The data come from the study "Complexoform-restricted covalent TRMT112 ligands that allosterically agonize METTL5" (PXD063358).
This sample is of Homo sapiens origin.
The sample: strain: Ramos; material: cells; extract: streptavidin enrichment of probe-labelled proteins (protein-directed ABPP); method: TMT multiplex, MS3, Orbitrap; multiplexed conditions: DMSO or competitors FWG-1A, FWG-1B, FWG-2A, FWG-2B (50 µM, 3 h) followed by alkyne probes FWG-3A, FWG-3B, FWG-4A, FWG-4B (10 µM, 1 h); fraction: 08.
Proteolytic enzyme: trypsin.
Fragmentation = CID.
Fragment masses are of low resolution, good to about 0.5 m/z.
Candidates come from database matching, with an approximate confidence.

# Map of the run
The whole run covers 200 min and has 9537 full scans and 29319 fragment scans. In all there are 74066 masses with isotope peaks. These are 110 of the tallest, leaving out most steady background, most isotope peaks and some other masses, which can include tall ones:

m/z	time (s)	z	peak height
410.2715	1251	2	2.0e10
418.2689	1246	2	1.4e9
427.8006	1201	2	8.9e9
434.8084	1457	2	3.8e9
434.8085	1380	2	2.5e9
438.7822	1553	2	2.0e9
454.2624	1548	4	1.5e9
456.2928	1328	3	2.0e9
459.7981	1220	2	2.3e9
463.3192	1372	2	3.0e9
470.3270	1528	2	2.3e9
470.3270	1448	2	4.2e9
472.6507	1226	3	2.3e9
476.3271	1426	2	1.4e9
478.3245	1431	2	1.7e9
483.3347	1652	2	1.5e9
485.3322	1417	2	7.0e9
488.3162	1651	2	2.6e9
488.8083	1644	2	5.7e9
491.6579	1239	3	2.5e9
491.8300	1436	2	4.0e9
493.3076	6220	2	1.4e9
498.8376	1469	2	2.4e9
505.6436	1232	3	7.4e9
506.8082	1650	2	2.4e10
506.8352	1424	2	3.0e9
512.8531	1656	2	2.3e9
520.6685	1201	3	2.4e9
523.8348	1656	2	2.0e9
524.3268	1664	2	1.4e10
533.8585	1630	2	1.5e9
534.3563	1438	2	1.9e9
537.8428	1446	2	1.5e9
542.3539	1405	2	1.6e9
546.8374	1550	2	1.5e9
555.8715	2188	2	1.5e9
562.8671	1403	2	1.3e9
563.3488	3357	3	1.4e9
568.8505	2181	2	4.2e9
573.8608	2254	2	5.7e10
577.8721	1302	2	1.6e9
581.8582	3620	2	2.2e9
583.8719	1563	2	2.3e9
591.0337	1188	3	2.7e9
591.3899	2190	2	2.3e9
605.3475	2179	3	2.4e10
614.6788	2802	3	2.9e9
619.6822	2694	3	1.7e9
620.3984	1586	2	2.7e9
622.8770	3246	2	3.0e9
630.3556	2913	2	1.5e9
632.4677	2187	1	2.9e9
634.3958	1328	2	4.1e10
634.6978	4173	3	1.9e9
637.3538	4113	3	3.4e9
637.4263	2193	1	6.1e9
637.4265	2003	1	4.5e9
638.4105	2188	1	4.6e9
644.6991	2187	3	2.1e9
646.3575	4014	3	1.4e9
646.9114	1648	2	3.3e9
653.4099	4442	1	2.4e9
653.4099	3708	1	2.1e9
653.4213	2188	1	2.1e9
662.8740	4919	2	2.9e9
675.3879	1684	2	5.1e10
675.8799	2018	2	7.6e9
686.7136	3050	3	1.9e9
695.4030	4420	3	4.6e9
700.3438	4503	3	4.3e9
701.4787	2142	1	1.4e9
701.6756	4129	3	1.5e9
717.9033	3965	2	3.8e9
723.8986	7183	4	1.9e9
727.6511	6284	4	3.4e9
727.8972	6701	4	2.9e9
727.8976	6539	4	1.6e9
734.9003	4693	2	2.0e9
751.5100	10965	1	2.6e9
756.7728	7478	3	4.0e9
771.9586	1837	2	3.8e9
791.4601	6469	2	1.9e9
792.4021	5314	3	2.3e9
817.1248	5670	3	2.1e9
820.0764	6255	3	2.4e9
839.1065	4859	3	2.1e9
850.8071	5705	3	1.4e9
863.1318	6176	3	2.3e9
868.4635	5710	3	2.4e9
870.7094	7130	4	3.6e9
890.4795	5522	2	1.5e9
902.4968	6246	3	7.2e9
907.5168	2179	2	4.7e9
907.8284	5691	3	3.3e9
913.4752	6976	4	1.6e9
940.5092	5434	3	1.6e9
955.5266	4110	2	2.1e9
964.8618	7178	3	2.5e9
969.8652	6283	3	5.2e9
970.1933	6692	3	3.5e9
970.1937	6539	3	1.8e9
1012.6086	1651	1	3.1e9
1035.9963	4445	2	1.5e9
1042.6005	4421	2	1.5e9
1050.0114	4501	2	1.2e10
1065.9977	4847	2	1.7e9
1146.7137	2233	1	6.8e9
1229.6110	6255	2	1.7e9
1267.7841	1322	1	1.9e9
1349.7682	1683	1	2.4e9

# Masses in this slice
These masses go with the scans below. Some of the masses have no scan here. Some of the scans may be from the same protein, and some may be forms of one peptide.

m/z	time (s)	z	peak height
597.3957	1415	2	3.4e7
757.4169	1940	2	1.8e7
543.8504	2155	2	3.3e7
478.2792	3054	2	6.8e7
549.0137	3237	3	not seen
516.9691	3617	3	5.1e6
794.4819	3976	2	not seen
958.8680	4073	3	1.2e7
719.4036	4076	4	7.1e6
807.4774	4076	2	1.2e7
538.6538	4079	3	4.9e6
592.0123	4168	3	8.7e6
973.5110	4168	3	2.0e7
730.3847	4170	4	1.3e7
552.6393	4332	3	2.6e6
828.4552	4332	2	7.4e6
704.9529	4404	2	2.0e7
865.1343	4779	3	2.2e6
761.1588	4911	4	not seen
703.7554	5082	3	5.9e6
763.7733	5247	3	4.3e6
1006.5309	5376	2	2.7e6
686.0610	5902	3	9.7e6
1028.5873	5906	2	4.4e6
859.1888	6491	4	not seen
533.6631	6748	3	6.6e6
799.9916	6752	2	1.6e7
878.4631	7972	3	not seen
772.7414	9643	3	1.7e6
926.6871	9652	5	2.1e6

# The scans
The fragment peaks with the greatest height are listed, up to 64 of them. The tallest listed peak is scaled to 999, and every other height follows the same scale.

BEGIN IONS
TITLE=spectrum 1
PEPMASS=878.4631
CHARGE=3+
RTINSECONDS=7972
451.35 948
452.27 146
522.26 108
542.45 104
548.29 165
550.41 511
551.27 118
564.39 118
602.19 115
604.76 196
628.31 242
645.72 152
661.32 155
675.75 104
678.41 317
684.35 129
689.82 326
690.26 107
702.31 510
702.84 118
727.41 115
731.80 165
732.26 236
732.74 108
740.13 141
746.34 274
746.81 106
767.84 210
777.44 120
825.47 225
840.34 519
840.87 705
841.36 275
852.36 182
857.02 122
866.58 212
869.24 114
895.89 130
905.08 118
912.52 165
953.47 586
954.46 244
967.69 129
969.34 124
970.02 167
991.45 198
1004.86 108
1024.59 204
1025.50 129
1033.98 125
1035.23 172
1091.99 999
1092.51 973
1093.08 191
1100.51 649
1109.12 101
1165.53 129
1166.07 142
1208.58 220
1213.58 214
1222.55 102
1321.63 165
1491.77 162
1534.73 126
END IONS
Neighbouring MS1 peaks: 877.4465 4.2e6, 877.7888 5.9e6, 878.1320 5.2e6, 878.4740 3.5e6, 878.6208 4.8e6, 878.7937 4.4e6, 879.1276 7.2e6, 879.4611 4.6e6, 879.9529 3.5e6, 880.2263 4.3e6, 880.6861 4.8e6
Rank 1: no confident match

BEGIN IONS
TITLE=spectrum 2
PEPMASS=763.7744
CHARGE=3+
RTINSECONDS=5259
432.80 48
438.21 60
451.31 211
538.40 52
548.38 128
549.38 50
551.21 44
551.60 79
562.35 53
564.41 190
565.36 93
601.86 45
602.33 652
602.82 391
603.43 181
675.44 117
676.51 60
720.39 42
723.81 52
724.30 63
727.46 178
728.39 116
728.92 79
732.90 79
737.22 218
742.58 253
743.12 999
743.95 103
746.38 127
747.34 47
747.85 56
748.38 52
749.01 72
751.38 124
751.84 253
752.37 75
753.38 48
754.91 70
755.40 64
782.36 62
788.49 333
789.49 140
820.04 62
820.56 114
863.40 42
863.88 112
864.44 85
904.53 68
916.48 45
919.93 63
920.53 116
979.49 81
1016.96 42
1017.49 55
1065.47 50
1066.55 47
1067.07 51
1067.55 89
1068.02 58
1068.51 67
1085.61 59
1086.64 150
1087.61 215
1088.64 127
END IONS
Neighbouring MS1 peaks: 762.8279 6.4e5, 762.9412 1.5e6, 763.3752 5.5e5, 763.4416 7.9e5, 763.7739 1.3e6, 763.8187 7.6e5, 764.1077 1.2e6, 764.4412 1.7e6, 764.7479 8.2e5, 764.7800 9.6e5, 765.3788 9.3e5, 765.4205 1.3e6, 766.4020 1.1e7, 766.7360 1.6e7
Rank 1: (+304.21)-EQILPPQDLSHYIK(+304.21) (almost certain)
From: Serine protease FAM111B (FAM111B, Q6SJ93)
Annotated peaks: 451.31 -> y_1+, 564.41 -> y_2+, 727.46 -> y_3+, 432.80 -> y_4++, 751.84 -> y_10++, 562.35 -> b_2+, 675.44 -> b_3+, 788.49 -> b_4+, 742.58 -> y_10-H2O++, 864.44 -> y_4+ or y_12++, 565.36 -> y_2+ isotope, 676.51 -> b_3+ isotope, 789.49 -> b_4+ isotope

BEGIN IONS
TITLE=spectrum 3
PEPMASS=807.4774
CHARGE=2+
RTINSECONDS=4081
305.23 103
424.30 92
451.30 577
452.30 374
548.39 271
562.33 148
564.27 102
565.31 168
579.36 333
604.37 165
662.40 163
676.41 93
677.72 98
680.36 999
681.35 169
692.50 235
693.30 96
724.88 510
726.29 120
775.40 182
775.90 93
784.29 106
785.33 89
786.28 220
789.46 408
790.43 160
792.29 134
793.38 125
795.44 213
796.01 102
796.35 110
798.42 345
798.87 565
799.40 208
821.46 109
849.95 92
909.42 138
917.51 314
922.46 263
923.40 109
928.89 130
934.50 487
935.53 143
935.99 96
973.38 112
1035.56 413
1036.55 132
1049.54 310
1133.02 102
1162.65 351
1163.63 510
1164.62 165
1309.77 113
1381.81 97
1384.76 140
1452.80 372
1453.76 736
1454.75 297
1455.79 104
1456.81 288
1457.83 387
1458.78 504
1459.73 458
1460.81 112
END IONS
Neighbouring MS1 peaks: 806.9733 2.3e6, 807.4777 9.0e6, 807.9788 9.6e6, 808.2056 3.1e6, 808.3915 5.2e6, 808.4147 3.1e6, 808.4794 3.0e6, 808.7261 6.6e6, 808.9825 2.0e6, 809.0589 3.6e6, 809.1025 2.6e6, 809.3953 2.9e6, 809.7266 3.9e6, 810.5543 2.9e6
Rank 1: (+304.21)-FLDQNLQK(+304.21) (almost certain)
From: Desmoplakin (DSP, P15924)
Annotated peaks: 451.30 -> y_1+, 579.36 -> y_2+, 692.50 -> y_3+, 934.50 -> y_5+, 1049.54 -> y_6+, 1162.65 -> y_7+, 565.31 -> b_2+, 680.36 -> b_3+, 922.46 -> b_5+, 1035.56 -> b_6+, 1163.63 -> b_7+, 562.33 -> y_2-NH3+, 789.46 -> y_4-NH3+, 917.51 -> y_5-NH3+, 662.40 -> b_3-H2O+, 424.30 -> a_1+, 798.87 -> p-H2O++, 681.35 -> b_3+ isotope, 693.30 -> y_3+ isotope, 923.40 -> b_5+ isotope, 935.53 -> y_5+ isotope, 1036.55 -> b_6+ isotope, 1164.62 -> b_7+ isotope

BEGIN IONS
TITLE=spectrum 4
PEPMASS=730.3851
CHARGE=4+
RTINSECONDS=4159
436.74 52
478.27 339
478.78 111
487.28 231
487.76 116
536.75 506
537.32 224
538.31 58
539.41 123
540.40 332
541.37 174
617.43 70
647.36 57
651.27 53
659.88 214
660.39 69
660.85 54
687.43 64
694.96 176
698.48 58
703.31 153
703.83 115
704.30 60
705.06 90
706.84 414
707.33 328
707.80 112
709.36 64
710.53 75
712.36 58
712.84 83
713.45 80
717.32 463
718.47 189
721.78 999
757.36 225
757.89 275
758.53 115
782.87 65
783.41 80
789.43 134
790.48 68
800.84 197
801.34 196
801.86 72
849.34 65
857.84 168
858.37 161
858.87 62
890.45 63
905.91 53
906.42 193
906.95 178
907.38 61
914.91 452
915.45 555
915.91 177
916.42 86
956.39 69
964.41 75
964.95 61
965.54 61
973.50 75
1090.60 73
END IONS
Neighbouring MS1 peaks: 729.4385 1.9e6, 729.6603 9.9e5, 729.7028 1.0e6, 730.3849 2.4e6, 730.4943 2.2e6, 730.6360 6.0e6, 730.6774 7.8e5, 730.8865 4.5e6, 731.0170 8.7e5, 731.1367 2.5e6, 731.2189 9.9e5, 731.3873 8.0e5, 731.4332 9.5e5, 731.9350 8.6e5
Rank 1: (+304.21)-IGGDAATTVNNSTPDFGFGGQK(+304.21)R (almost certain)
From: Far upstream element-binding protein 2 (KHSRP, Q92945)
Annotated peaks: 706.84 -> y_10++, 757.89 -> y_11++, 800.84 -> y_12++, 857.84 -> y_13++, 915.45 -> y_14++, 964.41 -> y_15++, 647.36 -> b_4+, 789.43 -> b_6+, 890.45 -> b_7+, 1090.60 -> b_9+, 659.88 -> b_11++, 703.31 -> b_12++, 973.50 -> b_8-H2O+, 790.48 -> b_6+ isotope

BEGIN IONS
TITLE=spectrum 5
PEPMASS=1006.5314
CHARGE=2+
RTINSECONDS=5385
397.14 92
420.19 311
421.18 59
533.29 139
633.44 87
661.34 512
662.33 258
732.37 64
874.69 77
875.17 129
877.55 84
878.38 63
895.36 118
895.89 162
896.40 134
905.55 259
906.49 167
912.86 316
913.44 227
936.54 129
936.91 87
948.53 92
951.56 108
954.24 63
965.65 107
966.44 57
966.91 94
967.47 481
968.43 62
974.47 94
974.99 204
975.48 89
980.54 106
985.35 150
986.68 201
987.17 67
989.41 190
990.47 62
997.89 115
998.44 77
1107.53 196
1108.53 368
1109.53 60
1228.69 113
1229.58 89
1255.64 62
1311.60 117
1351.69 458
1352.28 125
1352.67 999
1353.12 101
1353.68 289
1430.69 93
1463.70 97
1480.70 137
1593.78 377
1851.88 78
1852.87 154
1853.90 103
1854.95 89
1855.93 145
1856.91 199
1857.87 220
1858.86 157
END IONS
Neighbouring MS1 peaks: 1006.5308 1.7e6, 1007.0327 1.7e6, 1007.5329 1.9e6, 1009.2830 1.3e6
Rank 1: (+304.21)-DLQPFPTC(+57.02)QALVYR (about even)
From: Ribosome biogenesis protein BOP1 (BOP1, Q14137), if the peptide is right
Annotated peaks: 1107.53 -> y_9+, 1351.69 -> y_11+, 420.19 -> b_1+, 533.29 -> b_2+, 661.34 -> b_3+, 905.55 -> b_5+, 732.37 -> y_6-NH3+, 633.44 -> a_3+, 877.55 -> a_5+, 974.47 -> a_6+, 421.18 -> b_1+ isotope, 662.33 -> b_3+ isotope, 906.49 -> b_5+ isotope

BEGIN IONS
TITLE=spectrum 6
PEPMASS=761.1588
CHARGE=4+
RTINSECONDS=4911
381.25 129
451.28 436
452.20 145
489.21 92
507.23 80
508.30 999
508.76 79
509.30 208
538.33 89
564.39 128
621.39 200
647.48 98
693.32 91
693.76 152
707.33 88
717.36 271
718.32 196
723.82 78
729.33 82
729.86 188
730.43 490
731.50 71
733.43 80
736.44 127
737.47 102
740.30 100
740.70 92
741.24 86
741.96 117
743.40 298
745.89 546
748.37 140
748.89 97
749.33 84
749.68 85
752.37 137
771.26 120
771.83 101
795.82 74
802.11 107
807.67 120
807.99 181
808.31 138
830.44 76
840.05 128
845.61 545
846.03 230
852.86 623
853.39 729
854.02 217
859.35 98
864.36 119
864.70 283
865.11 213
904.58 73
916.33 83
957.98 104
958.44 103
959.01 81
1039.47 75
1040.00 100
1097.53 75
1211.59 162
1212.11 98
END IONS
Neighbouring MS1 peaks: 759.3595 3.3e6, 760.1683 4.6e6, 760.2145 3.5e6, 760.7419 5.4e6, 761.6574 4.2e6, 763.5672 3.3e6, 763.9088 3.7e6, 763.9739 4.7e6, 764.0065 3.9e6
Rank 1: (+304.21)-AQQIHSQTSQQYPLYDLDLGK(+304.21) (almost certain)
From: Desmoplakin (DSP, P15924)
Annotated peaks: 451.28 -> y_1+, 508.30 -> y_2+, 621.39 -> y_3+, 736.44 -> y_4+, 564.39 -> y_7++, 1097.53 -> b_7+, 707.33 -> b_10++, 771.26 -> b_11++, 853.39 -> b_12++, 957.98 -> b_14++, 1040.00 -> b_15++, 452.20 -> y_1+ isotope

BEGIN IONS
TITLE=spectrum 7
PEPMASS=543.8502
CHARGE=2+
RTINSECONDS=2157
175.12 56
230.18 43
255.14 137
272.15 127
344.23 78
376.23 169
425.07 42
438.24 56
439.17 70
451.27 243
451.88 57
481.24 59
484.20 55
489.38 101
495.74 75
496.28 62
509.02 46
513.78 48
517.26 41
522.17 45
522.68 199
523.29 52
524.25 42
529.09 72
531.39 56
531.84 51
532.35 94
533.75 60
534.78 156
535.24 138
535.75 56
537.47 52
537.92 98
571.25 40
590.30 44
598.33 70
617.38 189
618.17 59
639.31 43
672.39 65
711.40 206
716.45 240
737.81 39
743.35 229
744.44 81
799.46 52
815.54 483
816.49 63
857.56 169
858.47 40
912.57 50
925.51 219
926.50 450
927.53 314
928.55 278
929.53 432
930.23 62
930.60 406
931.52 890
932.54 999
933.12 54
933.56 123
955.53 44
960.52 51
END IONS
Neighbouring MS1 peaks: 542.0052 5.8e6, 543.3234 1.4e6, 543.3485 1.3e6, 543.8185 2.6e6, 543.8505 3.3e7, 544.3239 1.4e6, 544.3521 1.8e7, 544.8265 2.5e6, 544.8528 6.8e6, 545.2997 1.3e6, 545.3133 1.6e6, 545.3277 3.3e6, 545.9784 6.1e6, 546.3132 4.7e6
Rank 1: (+304.21)-ALQVVPR (almost certain)
From: RNA polymerase II-associated protein 1 (RPAP1, Q9BWH6)
Annotated peaks: 175.12 -> y_1+, 272.15 -> y_2+, 598.33 -> y_5+, 711.40 -> y_6+, 376.23 -> b_1+, 489.38 -> b_2+, 617.38 -> b_3+, 716.45 -> b_4+, 815.54 -> b_5+, 912.57 -> b_6+, 255.14 -> y_2-NH3+, 534.78 -> p-H2O++, 816.49 -> b_5+ isotope

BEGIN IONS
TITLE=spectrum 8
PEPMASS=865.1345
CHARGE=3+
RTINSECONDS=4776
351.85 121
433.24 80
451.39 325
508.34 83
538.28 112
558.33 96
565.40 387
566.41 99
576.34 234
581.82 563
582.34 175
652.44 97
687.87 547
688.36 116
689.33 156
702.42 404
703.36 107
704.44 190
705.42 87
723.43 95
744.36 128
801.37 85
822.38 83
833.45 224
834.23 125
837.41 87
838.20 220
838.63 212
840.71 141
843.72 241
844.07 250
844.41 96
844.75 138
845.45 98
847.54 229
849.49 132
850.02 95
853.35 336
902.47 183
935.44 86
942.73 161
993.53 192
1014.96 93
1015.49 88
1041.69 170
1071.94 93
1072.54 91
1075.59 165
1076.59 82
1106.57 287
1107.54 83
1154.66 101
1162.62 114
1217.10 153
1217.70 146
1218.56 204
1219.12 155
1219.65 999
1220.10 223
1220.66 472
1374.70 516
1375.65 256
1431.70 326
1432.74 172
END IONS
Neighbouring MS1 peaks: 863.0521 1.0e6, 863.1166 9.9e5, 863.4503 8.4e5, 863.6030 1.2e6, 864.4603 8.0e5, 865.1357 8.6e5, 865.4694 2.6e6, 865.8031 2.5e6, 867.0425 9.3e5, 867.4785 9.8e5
Rank 1: (+304.21)-ASIQEC(+57.02)ILPDSPLYHNK(+304.21) (almost certain)
From: Sphingomyelin phosphodiesterase 4 (SMPD4, Q9NXE4)
Annotated peaks: 451.39 -> y_1+, 565.40 -> y_2+, 702.42 -> y_3+, 351.85 -> y_3++, 1075.59 -> y_6+, 538.28 -> y_6++, 1162.62 -> y_7+, 581.82 -> y_7++, 1374.70 -> y_9+, 687.87 -> y_9++, 744.36 -> y_10++, 576.34 -> b_3+, 704.44 -> b_4+, 833.45 -> b_5+, 993.53 -> b_6+, 1106.57 -> b_7+, 1219.65 -> b_8+, 1431.70 -> b_10+, 1014.96 -> b_15++, 1071.94 -> b_16++, 558.33 -> b_3-H2O+, 566.41 -> y_2+ isotope, 703.36 -> y_3+ isotope, 705.42 -> b_4+ isotope, 1076.59 -> y_6+ isotope, 1107.54 -> b_7+ isotope, 1375.65 -> y_9+ isotope, 1432.74 -> b_10+ isotope

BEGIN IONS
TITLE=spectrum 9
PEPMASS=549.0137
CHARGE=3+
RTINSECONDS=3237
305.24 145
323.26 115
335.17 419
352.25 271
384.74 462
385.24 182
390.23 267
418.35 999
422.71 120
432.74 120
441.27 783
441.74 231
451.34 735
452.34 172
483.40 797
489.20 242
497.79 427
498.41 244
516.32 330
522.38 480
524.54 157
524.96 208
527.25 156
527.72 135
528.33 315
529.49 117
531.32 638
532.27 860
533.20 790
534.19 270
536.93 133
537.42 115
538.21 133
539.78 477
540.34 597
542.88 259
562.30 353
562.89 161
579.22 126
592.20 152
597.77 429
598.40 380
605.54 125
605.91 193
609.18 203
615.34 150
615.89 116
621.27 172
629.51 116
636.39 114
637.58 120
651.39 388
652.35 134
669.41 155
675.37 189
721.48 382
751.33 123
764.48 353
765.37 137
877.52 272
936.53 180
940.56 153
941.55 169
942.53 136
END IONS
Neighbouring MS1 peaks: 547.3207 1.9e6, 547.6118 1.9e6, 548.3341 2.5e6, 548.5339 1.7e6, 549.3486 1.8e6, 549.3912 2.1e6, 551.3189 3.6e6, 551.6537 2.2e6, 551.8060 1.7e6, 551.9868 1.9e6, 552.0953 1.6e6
Rank 1: (+304.21)-INHVLIEAK(+304.21) (almost certain)
From: DNA transposase THAP9 (THAP9, Q9H5L6)
Annotated peaks: 451.34 -> y_1+, 522.38 -> y_2+, 651.39 -> y_3+, 764.48 -> y_4+, 877.52 -> y_5+, 418.35 -> b_1+, 532.27 -> b_2+, 669.41 -> b_3+, 335.17 -> b_3++, 384.74 -> b_4++, 441.27 -> b_5++, 497.79 -> b_6++, 562.30 -> b_7++, 597.77 -> b_8++, 452.34 -> y_1+ isotope, 765.37 -> y_4+ isotope

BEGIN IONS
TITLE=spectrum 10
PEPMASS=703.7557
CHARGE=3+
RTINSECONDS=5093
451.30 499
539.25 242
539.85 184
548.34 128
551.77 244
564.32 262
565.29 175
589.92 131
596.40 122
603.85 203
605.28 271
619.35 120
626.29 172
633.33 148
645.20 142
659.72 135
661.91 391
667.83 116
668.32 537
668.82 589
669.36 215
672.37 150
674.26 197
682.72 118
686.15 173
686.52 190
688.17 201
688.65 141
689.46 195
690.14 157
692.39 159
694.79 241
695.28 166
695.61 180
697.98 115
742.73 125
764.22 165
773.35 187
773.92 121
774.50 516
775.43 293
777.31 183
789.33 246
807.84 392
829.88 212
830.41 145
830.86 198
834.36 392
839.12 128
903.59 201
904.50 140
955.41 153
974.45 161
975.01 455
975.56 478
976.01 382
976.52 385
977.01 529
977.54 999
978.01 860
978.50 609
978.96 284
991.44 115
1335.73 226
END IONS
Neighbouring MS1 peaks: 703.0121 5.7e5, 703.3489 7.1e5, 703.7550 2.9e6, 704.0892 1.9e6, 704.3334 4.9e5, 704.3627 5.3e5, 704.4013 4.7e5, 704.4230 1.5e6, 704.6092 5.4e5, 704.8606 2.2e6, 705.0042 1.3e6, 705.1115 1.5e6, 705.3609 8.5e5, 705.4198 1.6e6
Rank 1: (+304.21)-QIFLRDEEPLLK(+304.21) (almost certain)
From: GRB2-related adapter protein (GRAP, Q13588)
Annotated peaks: 451.30 -> y_1+, 564.32 -> y_2+, 774.50 -> y_4+, 903.59 -> y_5+, 839.12 -> y_11++, 539.25 -> b_6++, 603.85 -> b_7++, 1335.73 -> b_8+, 668.82 -> b_8++, 773.35 -> b_10++ or y_10-H2O++, 829.88 -> b_11++ or y_11-H2O++, 697.98 -> p-H2O+++, 775.43 -> y_4+ isotope, 904.50 -> y_5+ isotope

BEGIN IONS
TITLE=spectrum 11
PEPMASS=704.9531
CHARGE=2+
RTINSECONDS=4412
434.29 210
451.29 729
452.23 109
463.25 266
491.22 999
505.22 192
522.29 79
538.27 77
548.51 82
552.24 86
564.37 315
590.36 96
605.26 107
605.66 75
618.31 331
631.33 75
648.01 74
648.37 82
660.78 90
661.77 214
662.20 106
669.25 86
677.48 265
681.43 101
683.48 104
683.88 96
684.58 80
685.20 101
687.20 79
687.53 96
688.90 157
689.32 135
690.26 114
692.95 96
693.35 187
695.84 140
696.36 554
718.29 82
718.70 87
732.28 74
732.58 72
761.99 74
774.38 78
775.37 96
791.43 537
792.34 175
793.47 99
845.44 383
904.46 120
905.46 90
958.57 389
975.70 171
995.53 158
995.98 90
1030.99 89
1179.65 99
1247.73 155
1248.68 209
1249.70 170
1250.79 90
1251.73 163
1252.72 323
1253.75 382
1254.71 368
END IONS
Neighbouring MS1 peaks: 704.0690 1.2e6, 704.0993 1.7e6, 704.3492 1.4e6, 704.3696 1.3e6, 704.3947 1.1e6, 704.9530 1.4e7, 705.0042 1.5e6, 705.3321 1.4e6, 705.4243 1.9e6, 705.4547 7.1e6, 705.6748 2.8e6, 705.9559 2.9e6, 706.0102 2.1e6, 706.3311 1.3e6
Rank 1: (+304.21)-EAINLLK(+304.21) (more likely than not); (+304.21)-EALNILK(+304.21) (less likely)
From: Serine protease FAM111B (FAM111B, Q6SJ93) (or a close relative)
Annotated peaks, taking the likeliest candidate: 451.29 -> y_1+, 564.37 -> y_2+, 677.48 -> y_3+, 791.43 -> y_4+, 904.46 -> y_5+, 975.70 -> y_6+, 505.22 -> b_2+, 618.31 -> b_3+, 732.28 -> b_4+, 845.44 -> b_5+, 958.57 -> b_6+, 774.38 -> y_4-NH3+, 590.36 -> a_3+, 434.29 -> b_1+ or y_1-NH3+, 696.36 -> p-H2O++, 452.23 -> y_1+ isotope, 792.34 -> y_4+ isotope

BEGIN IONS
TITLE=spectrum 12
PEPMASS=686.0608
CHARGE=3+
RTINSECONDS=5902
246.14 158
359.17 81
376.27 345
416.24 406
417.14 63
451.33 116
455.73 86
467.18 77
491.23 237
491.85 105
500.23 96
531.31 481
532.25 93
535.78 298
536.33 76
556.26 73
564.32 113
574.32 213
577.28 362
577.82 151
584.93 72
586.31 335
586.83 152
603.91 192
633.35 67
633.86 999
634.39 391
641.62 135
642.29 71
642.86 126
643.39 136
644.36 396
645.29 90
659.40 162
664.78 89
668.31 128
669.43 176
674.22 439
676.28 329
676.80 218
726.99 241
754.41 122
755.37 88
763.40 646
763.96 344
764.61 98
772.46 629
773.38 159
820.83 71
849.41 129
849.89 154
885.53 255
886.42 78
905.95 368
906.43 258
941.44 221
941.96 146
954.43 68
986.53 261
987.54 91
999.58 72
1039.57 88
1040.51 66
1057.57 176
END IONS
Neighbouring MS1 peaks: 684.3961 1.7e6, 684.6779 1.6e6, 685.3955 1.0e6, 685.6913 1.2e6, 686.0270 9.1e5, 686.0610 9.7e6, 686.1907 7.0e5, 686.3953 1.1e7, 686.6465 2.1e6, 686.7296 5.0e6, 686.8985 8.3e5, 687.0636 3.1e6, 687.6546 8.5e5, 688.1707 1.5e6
Rank 1: (+304.21)-APTLPGSAATLQLDGLAR (almost certain)
From: Mediator of RNA polymerase II transcription subunit 16 (MED16, Q9Y2X0)
Annotated peaks: 246.14 -> y_2+, 359.17 -> y_3+, 416.24 -> y_4+, 531.31 -> y_5+, 644.36 -> y_6+, 772.46 -> y_7+, 885.53 -> y_8+, 986.53 -> y_9+, 1057.57 -> y_10+, 376.27 -> b_1+, 574.32 -> b_3+, 999.58 -> b_8+, 535.78 -> b_9++, 586.31 -> b_10++, 763.40 -> b_13++, 820.83 -> b_14++, 849.41 -> b_15++, 905.95 -> b_16++, 941.44 -> b_17++, 1039.57 -> y_10-H2O+, 669.43 -> b_4-H2O+, 577.28 -> b_10-H2O++, 633.86 -> b_11-H2O++, 659.40 -> a_4+, 754.41 -> y_7-H2O+ or b_13-H2O++, 417.14 -> y_4+ isotope, 532.25 -> y_5+ isotope, 645.29 -> y_6+ isotope, 773.38 -> y_7+ isotope, 886.42 -> y_8+ isotope, 987.54 -> y_9+ isotope, 1040.51 -> y_10-H2O+ isotope

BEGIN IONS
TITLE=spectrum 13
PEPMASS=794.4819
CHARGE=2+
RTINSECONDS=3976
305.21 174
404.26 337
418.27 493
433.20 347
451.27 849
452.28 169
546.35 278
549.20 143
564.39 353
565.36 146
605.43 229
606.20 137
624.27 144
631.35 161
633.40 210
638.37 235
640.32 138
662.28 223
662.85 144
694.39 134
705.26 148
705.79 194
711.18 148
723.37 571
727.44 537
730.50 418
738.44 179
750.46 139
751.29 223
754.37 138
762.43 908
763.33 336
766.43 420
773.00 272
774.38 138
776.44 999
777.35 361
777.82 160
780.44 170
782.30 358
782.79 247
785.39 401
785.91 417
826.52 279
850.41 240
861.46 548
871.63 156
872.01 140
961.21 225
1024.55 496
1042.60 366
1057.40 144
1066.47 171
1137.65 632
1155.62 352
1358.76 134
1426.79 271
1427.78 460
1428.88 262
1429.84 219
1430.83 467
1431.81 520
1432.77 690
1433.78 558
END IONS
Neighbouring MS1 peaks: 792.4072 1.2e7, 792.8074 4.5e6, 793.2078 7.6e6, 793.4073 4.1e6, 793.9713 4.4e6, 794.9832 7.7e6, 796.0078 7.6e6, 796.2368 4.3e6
Rank 1: (+304.21)-QLSEVYIK(+304.21) (almost certain)
From: Serine-protein kinase ATM (ATM, Q13315)
Annotated peaks: 451.27 -> y_1+, 564.39 -> y_2+, 727.44 -> y_3+, 826.52 -> y_4+, 1042.60 -> y_6+, 1155.62 -> y_7+, 433.20 -> b_1+, 546.35 -> b_2+, 633.40 -> b_3+, 762.43 -> b_4+, 861.46 -> b_5+, 1024.55 -> b_6+, 1137.65 -> b_7+, 605.43 -> a_3+, 785.39 -> p-H2O++, 452.28 -> y_1+ isotope, 565.36 -> y_2+ isotope, 763.33 -> b_4+ isotope

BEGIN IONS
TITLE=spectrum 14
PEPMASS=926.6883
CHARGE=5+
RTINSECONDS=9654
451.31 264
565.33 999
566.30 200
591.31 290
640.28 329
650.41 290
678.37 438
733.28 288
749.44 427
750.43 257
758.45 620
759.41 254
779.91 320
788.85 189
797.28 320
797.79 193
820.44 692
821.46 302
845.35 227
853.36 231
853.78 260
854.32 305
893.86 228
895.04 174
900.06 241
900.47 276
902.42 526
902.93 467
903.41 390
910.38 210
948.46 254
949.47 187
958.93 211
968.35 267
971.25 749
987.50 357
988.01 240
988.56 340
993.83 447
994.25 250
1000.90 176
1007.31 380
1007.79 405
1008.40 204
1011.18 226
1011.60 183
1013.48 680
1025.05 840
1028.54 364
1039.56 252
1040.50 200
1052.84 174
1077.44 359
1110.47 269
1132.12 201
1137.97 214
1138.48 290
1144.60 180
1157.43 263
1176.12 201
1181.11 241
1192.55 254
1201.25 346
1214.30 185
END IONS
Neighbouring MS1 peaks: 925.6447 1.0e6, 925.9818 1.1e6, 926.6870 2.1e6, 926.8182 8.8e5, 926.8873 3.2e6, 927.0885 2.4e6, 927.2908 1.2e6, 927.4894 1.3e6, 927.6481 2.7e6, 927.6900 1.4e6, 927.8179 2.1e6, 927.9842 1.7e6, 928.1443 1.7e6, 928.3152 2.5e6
Rank 1: (+304.21)-ASQTQQEDSGEQPLPPTSNQDLGEASLQATLLGLAALNK(+304.21) (highly likely)
From: GH3 domain-containing protein (GHDC, Q8N2G8)
Annotated peaks: 451.31 -> y_1+, 565.33 -> y_2+, 678.37 -> y_3+, 749.44 -> y_4+, 987.50 -> y_17++, 591.31 -> b_3+, 948.46 -> b_6+, 1077.44 -> b_7+, 1192.55 -> b_8+, 820.44 -> y_5+ or b_5+, 566.30 -> y_2+ isotope, 750.43 -> y_4+ isotope, 949.47 -> b_6+ isotope

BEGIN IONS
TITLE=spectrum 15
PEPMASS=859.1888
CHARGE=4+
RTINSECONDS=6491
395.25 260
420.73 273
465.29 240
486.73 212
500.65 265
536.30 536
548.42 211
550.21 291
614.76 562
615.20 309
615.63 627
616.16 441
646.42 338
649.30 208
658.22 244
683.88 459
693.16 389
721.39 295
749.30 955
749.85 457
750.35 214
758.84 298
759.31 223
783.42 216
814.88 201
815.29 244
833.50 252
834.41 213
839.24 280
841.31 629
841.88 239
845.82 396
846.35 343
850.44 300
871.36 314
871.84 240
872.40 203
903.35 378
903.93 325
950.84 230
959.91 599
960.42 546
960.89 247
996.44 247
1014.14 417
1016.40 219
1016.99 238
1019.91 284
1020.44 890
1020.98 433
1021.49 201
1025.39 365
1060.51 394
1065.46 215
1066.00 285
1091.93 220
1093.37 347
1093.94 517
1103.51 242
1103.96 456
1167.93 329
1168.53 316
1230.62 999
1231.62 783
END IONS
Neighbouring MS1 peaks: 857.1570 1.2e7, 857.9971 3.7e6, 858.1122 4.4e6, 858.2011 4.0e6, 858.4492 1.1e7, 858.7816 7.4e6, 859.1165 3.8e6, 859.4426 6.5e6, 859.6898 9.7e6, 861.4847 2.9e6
Rank 1: (+304.21)-LLDHGC(+57.02)VESSILDSSAGSAPHYEVFVALR (almost certain)
From: GH3 domain-containing protein (GHDC, Q8N2G8)
Annotated peaks: 833.50 -> y_7+, 996.44 -> y_8+, 1230.62 -> y_10+, 759.31 -> y_14++, 845.82 -> y_16++, 903.35 -> y_17++, 960.42 -> y_18++, 1016.99 -> y_19++, 1060.51 -> y_20++, 1103.96 -> y_21++, 1167.93 -> y_22++, 646.42 -> b_3+, 783.42 -> b_4+, 420.73 -> b_5++, 550.21 -> b_7++, 614.76 -> b_8++, 814.88 -> b_12++, 1231.62 -> y_10+ isotope

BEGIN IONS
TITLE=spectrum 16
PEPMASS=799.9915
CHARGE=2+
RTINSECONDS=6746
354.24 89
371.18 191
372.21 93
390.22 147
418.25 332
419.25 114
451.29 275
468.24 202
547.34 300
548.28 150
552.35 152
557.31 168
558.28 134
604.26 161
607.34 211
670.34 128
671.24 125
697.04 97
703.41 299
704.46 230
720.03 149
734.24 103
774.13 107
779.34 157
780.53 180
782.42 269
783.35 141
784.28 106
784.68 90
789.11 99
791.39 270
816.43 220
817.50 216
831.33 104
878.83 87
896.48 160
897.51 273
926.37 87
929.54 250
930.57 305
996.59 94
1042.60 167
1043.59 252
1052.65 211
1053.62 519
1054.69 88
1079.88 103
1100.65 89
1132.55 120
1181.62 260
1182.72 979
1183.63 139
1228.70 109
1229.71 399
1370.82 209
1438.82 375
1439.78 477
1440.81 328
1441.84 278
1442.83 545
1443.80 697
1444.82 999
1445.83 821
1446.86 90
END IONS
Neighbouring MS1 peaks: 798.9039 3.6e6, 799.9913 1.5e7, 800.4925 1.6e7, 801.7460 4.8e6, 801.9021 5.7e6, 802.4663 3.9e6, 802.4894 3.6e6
Rank 1: (+304.21)-IEGVLLLGEPVR (almost certain)
From: Haloacid dehalogenase-like hydrolase domain-containing 5 (HDHD5, Q9BXW7)
Annotated peaks: 371.18 -> y_3+, 557.31 -> y_5+, 670.34 -> y_6+, 896.48 -> y_8+, 1052.65 -> y_10+, 1181.62 -> y_11+, 418.25 -> b_1+, 547.34 -> b_2+, 604.26 -> b_3+, 703.41 -> b_4+, 816.43 -> b_5+, 929.54 -> b_6+, 1042.60 -> b_7+, 1228.70 -> b_9+, 390.22 -> a_1+, 419.25 -> b_1+ isotope

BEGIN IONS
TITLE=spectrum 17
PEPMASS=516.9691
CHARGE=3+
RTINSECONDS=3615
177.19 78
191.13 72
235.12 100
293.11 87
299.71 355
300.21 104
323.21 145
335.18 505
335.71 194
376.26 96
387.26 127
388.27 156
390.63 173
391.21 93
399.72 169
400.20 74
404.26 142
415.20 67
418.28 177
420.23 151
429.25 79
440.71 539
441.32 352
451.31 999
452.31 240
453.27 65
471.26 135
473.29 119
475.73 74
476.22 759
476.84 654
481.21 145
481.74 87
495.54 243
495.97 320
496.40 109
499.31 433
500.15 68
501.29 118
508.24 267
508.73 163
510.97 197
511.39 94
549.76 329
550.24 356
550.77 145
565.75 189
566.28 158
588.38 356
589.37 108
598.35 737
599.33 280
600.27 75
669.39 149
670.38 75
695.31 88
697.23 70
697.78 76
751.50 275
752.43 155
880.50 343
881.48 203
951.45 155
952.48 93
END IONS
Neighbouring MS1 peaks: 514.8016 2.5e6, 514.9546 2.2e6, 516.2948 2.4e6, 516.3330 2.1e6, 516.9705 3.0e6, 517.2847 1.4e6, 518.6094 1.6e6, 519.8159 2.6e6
Rank 1: (+304.21)-LGIYEAM(+15.99)K(+304.21) (almost certain)
From: Desmoplakin (DSP, P15924)
Annotated peaks: 451.31 -> y_1+, 598.35 -> y_2+, 299.71 -> y_2++, 669.39 -> y_3+, 335.18 -> y_3++, 399.72 -> y_4++, 481.21 -> y_5++, 566.28 -> y_7++, 418.28 -> b_1+, 588.38 -> b_3+, 751.50 -> b_4+, 376.26 -> b_4++, 880.50 -> b_5+, 440.71 -> b_5++, 951.45 -> b_6+, 476.22 -> b_6++, 550.24 -> b_7++, 510.97 -> p-H2O+++, 452.31 -> y_1+ isotope, 589.37 -> b_3+ isotope, 599.33 -> y_2+ isotope, 670.38 -> y_3+ isotope, 752.43 -> b_4+ isotope, 881.48 -> b_5+ isotope, 952.48 -> b_6+ isotope

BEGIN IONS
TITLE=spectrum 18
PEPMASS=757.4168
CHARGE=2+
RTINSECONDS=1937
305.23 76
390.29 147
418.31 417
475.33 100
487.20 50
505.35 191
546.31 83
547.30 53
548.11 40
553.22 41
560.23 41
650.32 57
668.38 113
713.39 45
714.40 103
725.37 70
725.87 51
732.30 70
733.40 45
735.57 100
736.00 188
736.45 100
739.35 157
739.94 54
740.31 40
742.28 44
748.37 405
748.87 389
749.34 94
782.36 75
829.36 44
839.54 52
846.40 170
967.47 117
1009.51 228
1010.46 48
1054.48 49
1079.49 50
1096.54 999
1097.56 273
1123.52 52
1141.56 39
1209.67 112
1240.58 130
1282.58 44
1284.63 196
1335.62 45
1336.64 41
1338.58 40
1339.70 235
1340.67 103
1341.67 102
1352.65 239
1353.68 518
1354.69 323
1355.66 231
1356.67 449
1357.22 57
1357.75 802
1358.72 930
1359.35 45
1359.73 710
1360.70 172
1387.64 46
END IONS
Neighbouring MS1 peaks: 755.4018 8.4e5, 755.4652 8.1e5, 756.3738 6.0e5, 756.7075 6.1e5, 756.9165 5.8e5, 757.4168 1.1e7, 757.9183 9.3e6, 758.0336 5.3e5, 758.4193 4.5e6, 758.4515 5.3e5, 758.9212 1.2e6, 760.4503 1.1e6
Rank 1: (+304.21)-LSYNGQSSVVR (almost certain)
From: Pseudouridylate synthase RPUSD2 (RPUSD2, Q8IZ73)
Annotated peaks: 732.30 -> y_7+, 846.40 -> y_8+, 1009.51 -> y_9+, 1096.54 -> y_10+, 418.31 -> b_1+, 505.35 -> b_2+, 668.38 -> b_3+, 782.36 -> b_4+, 839.54 -> b_5+, 967.47 -> b_6+, 1054.48 -> b_7+, 1141.56 -> b_8+, 1240.58 -> b_9+, 1339.70 -> b_10+, 714.40 -> y_7-H2O+, 829.36 -> y_8-NH3+, 1079.49 -> y_10-NH3+, 487.20 -> b_2-H2O+, 650.32 -> b_3-H2O+, 1123.52 -> b_8-H2O+, 390.29 -> a_1+, 748.37 -> p-H2O++, 1010.46 -> y_9+ isotope, 1097.56 -> y_10+ isotope, 1340.67 -> b_10+ isotope

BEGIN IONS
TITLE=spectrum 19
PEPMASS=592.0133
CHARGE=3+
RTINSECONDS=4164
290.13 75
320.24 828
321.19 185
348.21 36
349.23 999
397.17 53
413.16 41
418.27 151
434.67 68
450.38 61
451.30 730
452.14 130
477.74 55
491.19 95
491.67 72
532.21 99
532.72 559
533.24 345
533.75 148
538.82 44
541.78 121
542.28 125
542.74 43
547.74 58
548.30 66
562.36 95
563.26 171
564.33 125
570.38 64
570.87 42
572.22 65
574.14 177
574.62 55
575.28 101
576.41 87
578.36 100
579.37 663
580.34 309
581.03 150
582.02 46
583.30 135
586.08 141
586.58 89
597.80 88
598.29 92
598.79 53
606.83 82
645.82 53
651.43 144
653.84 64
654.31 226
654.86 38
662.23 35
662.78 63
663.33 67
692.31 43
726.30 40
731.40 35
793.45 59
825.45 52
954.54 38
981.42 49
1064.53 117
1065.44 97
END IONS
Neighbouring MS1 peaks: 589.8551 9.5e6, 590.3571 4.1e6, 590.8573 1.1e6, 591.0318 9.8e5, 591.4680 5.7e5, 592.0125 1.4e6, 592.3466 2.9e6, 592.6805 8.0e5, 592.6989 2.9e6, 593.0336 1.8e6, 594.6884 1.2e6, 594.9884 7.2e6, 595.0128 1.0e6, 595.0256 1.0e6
Rank 1: (+304.21)-SLSM(+15.99)ELTIQK(+304.21) (highly likely)
From: Centromere/kinetochore protein zw10 homolog (ZW10, O43264)
Annotated peaks: 451.30 -> y_1+, 579.37 -> y_2+, 793.45 -> y_4+, 981.42 -> b_6+, 491.19 -> b_6++, 542.28 -> b_7++, 598.29 -> b_8++, 562.36 -> y_2-NH3+, 1064.53 -> b_7-H2O+, 532.72 -> b_7-H2O++, 586.08 -> p-H2O+++, 452.14 -> y_1+ isotope, 580.34 -> y_2+ isotope, 1065.44 -> b_7-H2O+ isotope

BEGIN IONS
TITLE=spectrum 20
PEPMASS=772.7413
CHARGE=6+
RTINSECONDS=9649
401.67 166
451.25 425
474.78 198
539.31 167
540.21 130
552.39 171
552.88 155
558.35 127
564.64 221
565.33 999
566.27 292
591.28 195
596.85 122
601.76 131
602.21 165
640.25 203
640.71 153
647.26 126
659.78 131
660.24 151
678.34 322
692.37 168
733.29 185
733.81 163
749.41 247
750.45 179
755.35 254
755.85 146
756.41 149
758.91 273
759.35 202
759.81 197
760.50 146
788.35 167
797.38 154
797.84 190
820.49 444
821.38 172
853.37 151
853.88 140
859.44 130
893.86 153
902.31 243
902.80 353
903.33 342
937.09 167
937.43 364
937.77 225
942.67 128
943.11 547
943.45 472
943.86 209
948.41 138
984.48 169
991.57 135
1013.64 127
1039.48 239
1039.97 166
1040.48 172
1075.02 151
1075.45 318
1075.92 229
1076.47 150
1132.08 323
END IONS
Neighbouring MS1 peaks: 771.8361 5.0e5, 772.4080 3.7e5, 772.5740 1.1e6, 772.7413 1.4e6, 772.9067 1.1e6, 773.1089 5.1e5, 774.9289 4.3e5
Rank 1: (+304.21)-ASQTQQEDSGEQPLPPTSNQDLGEASLQATLLGLAALNK(+304.21) as its M+2 isotope (highly likely)
From: GH3 domain-containing protein (GHDC, Q8N2G8)
Annotated peaks: 451.25 -> y_1+, 565.33 -> y_2+, 678.34 -> y_3+, 749.41 -> y_4+, 820.49 -> y_5+, 591.28 -> b_3+, 692.37 -> b_4+, 948.41 -> b_6+, 566.27 -> y_2+ isotope, 821.38 -> y_5+ isotope

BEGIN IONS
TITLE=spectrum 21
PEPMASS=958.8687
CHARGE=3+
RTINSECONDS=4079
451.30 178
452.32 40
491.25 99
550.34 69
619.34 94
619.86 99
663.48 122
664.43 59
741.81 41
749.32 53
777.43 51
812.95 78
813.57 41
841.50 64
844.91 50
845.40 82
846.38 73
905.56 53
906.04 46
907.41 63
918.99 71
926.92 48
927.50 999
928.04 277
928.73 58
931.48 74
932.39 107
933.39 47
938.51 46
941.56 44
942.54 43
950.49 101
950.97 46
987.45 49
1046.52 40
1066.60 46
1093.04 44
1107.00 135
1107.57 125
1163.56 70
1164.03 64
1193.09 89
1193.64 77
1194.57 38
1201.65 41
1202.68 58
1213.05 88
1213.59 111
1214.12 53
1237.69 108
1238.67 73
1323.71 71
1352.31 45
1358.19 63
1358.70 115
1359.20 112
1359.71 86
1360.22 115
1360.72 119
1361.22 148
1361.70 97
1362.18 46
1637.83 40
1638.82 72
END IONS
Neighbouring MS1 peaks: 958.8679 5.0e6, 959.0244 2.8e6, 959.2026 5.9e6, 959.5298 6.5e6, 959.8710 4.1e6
Rank 1: (+304.21)-ADSINK(+304.21)PFAQQC(+57.02)QDLVK(+304.21) (almost certain)
From: Sphingomyelin phosphodiesterase 4 (SMPD4, Q9NXE4)
Annotated peaks: 451.30 -> y_1+, 663.48 -> y_3+, 1066.60 -> y_6+, 1637.83 -> y_11+, 1193.09 -> y_15++, 491.25 -> b_2+, 1237.69 -> b_6+, 619.86 -> b_6++, 1107.00 -> b_14++, 1213.05 -> b_16++, 452.32 -> y_1+ isotope, 664.43 -> y_3+ isotope, 1238.67 -> b_6+ isotope

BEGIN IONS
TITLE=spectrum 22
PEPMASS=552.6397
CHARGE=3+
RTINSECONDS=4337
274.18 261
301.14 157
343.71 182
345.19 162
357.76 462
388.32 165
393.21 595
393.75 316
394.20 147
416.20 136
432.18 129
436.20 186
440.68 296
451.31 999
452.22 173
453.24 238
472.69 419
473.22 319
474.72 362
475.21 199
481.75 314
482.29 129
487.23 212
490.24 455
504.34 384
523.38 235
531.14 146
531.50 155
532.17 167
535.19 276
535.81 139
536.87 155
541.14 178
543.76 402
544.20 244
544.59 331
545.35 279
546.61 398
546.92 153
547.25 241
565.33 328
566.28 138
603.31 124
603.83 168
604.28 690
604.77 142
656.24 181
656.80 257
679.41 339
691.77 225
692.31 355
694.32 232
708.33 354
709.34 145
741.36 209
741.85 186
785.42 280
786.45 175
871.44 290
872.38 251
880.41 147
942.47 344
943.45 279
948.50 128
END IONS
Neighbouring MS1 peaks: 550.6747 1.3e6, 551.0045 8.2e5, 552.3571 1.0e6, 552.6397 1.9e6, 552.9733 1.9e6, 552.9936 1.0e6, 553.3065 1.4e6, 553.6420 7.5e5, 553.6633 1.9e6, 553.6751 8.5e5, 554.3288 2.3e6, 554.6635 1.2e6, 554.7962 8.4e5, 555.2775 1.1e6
Rank 1: (+304.21)-AQPLAYYEAAVR (almost certain)
From: Pseudouridylate synthase RPUSD2 (RPUSD2, Q8IZ73)
Annotated peaks: 274.18 -> y_2+, 345.19 -> y_3+, 416.20 -> y_4+, 545.35 -> y_5+, 708.33 -> y_6+, 871.44 -> y_7+, 436.20 -> y_7++, 942.47 -> y_8+, 504.34 -> b_2+, 785.42 -> b_5+, 948.50 -> b_6+, 474.72 -> b_6++, 692.31 -> b_10++, 741.36 -> b_11++, 546.61 -> p-H2O+++, 709.34 -> y_6+ isotope, 786.45 -> b_5+ isotope

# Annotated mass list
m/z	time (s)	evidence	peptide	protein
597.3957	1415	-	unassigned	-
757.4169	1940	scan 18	(+304.21)-LSYNGQSSVVR	RPUSD2
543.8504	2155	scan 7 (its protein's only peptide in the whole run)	(+304.21)-ALQVVPR	RPAP1 (rests on one peptide)
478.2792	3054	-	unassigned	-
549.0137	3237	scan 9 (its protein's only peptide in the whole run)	(+304.21)-INHVLIEAK(+304.21)	THAP9 (rests on one peptide)
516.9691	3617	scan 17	(+304.21)-LGIYEAM(+15.99)K(+304.21)	DSP
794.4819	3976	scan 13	(+304.21)-QLSEVYIK(+304.21)	ATM
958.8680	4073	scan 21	(+304.21)-ADSINK(+304.21)PFAQQC(+57.02)QDLVK(+304.21)	SMPD4
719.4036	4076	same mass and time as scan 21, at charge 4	(+304.21)-ADSINK(+304.21)PFAQQC(+57.02)QDLVK(+304.21)	SMPD4
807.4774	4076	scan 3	(+304.21)-FLDQNLQK(+304.21)	DSP
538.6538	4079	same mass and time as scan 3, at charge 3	(+304.21)-FLDQNLQK(+304.21)	DSP
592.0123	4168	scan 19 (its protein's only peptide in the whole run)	(+304.21)-SLSM(+15.99)ELTIQK(+304.21)	ZW10 (rests on one peptide)
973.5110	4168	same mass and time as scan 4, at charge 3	(+304.21)-IGGDAATTVNNSTPDFGFGGQK(+304.21)R	KHSRP
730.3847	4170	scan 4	(+304.21)-IGGDAATTVNNSTPDFGFGGQK(+304.21)R	KHSRP
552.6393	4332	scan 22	(+304.21)-AQPLAYYEAAVR	RPUSD2
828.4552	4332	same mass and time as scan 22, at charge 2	(+304.21)-AQPLAYYEAAVR	RPUSD2
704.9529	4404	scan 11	(+304.21)-EAINLLK(+304.21) (I or L uncertain)	FAM111B (or a close relative)
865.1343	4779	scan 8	(+304.21)-ASIQEC(+57.02)ILPDSPLYHNK(+304.21)	SMPD4
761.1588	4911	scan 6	(+304.21)-AQQIHSQTSQQYPLYDLDLGK(+304.21)	DSP
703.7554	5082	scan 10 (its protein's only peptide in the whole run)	(+304.21)-QIFLRDEEPLLK(+304.21)	GRAP (rests on one peptide)
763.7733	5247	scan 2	(+304.21)-EQILPPQDLSHYIK(+304.21)	FAM111B
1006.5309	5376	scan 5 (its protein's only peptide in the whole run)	(+304.21)-DLQPFPTC(+57.02)QALVYR (only a guess)	BOP1, if the peptide is right (rests on one peptide)
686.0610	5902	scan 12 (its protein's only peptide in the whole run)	(+304.21)-APTLPGSAATLQLDGLAR	MED16 (rests on one peptide)
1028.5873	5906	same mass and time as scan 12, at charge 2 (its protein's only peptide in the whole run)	(+304.21)-APTLPGSAATLQLDGLAR	MED16 (rests on one peptide)
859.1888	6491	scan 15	(+304.21)-LLDHGC(+57.02)VESSILDSSAGSAPHYEVFVALR	GHDC
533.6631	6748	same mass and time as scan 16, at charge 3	(+304.21)-IEGVLLLGEPVR	HDHD5
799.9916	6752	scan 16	(+304.21)-IEGVLLLGEPVR	HDHD5
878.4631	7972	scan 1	unassigned	-
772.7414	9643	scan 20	(+304.21)-ASQTQQEDSGEQPLPPTSNQDLGEASLQATLLGLAALNK(+304.21) as its M+2 isotope	GHDC
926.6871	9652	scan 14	(+304.21)-ASQTQQEDSGEQPLPPTSNQDLGEASLQATLLGLAALNK(+304.21)	GHDC

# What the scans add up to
- Scans 2 and 11: 2 peptides of Serine protease FAM111B (FAM111B, Q6SJ93). These scans cover residues 322-335 and 383-389 of its 734 residues. 1 of the peptides could also come from a close relative.
- Scans 3, 6 and 17: 3 peptides of Desmoplakin (DSP, P15924). These scans cover residues 835-855, 1057-1064 and 2272-2279 of its 2871 residues.
- Scans 8 and 21: 2 peptides of Sphingomyelin phosphodiesterase 4 (SMPD4, Q9NXE4). These scans cover residues 57-73 and 159-175 of its 866 residues.
- Scans 14, 15 and 20: 2 peptides of GH3 domain-containing protein (GHDC, Q8N2G8). These scans cover residues 102-140 and 418-446 of its 530 residues.
- Scans 18 and 22: 2 peptides of Pseudouridylate synthase RPUSD2 (RPUSD2, Q8IZ73). These scans cover residues 172-183 and 351-361 of its 545 residues.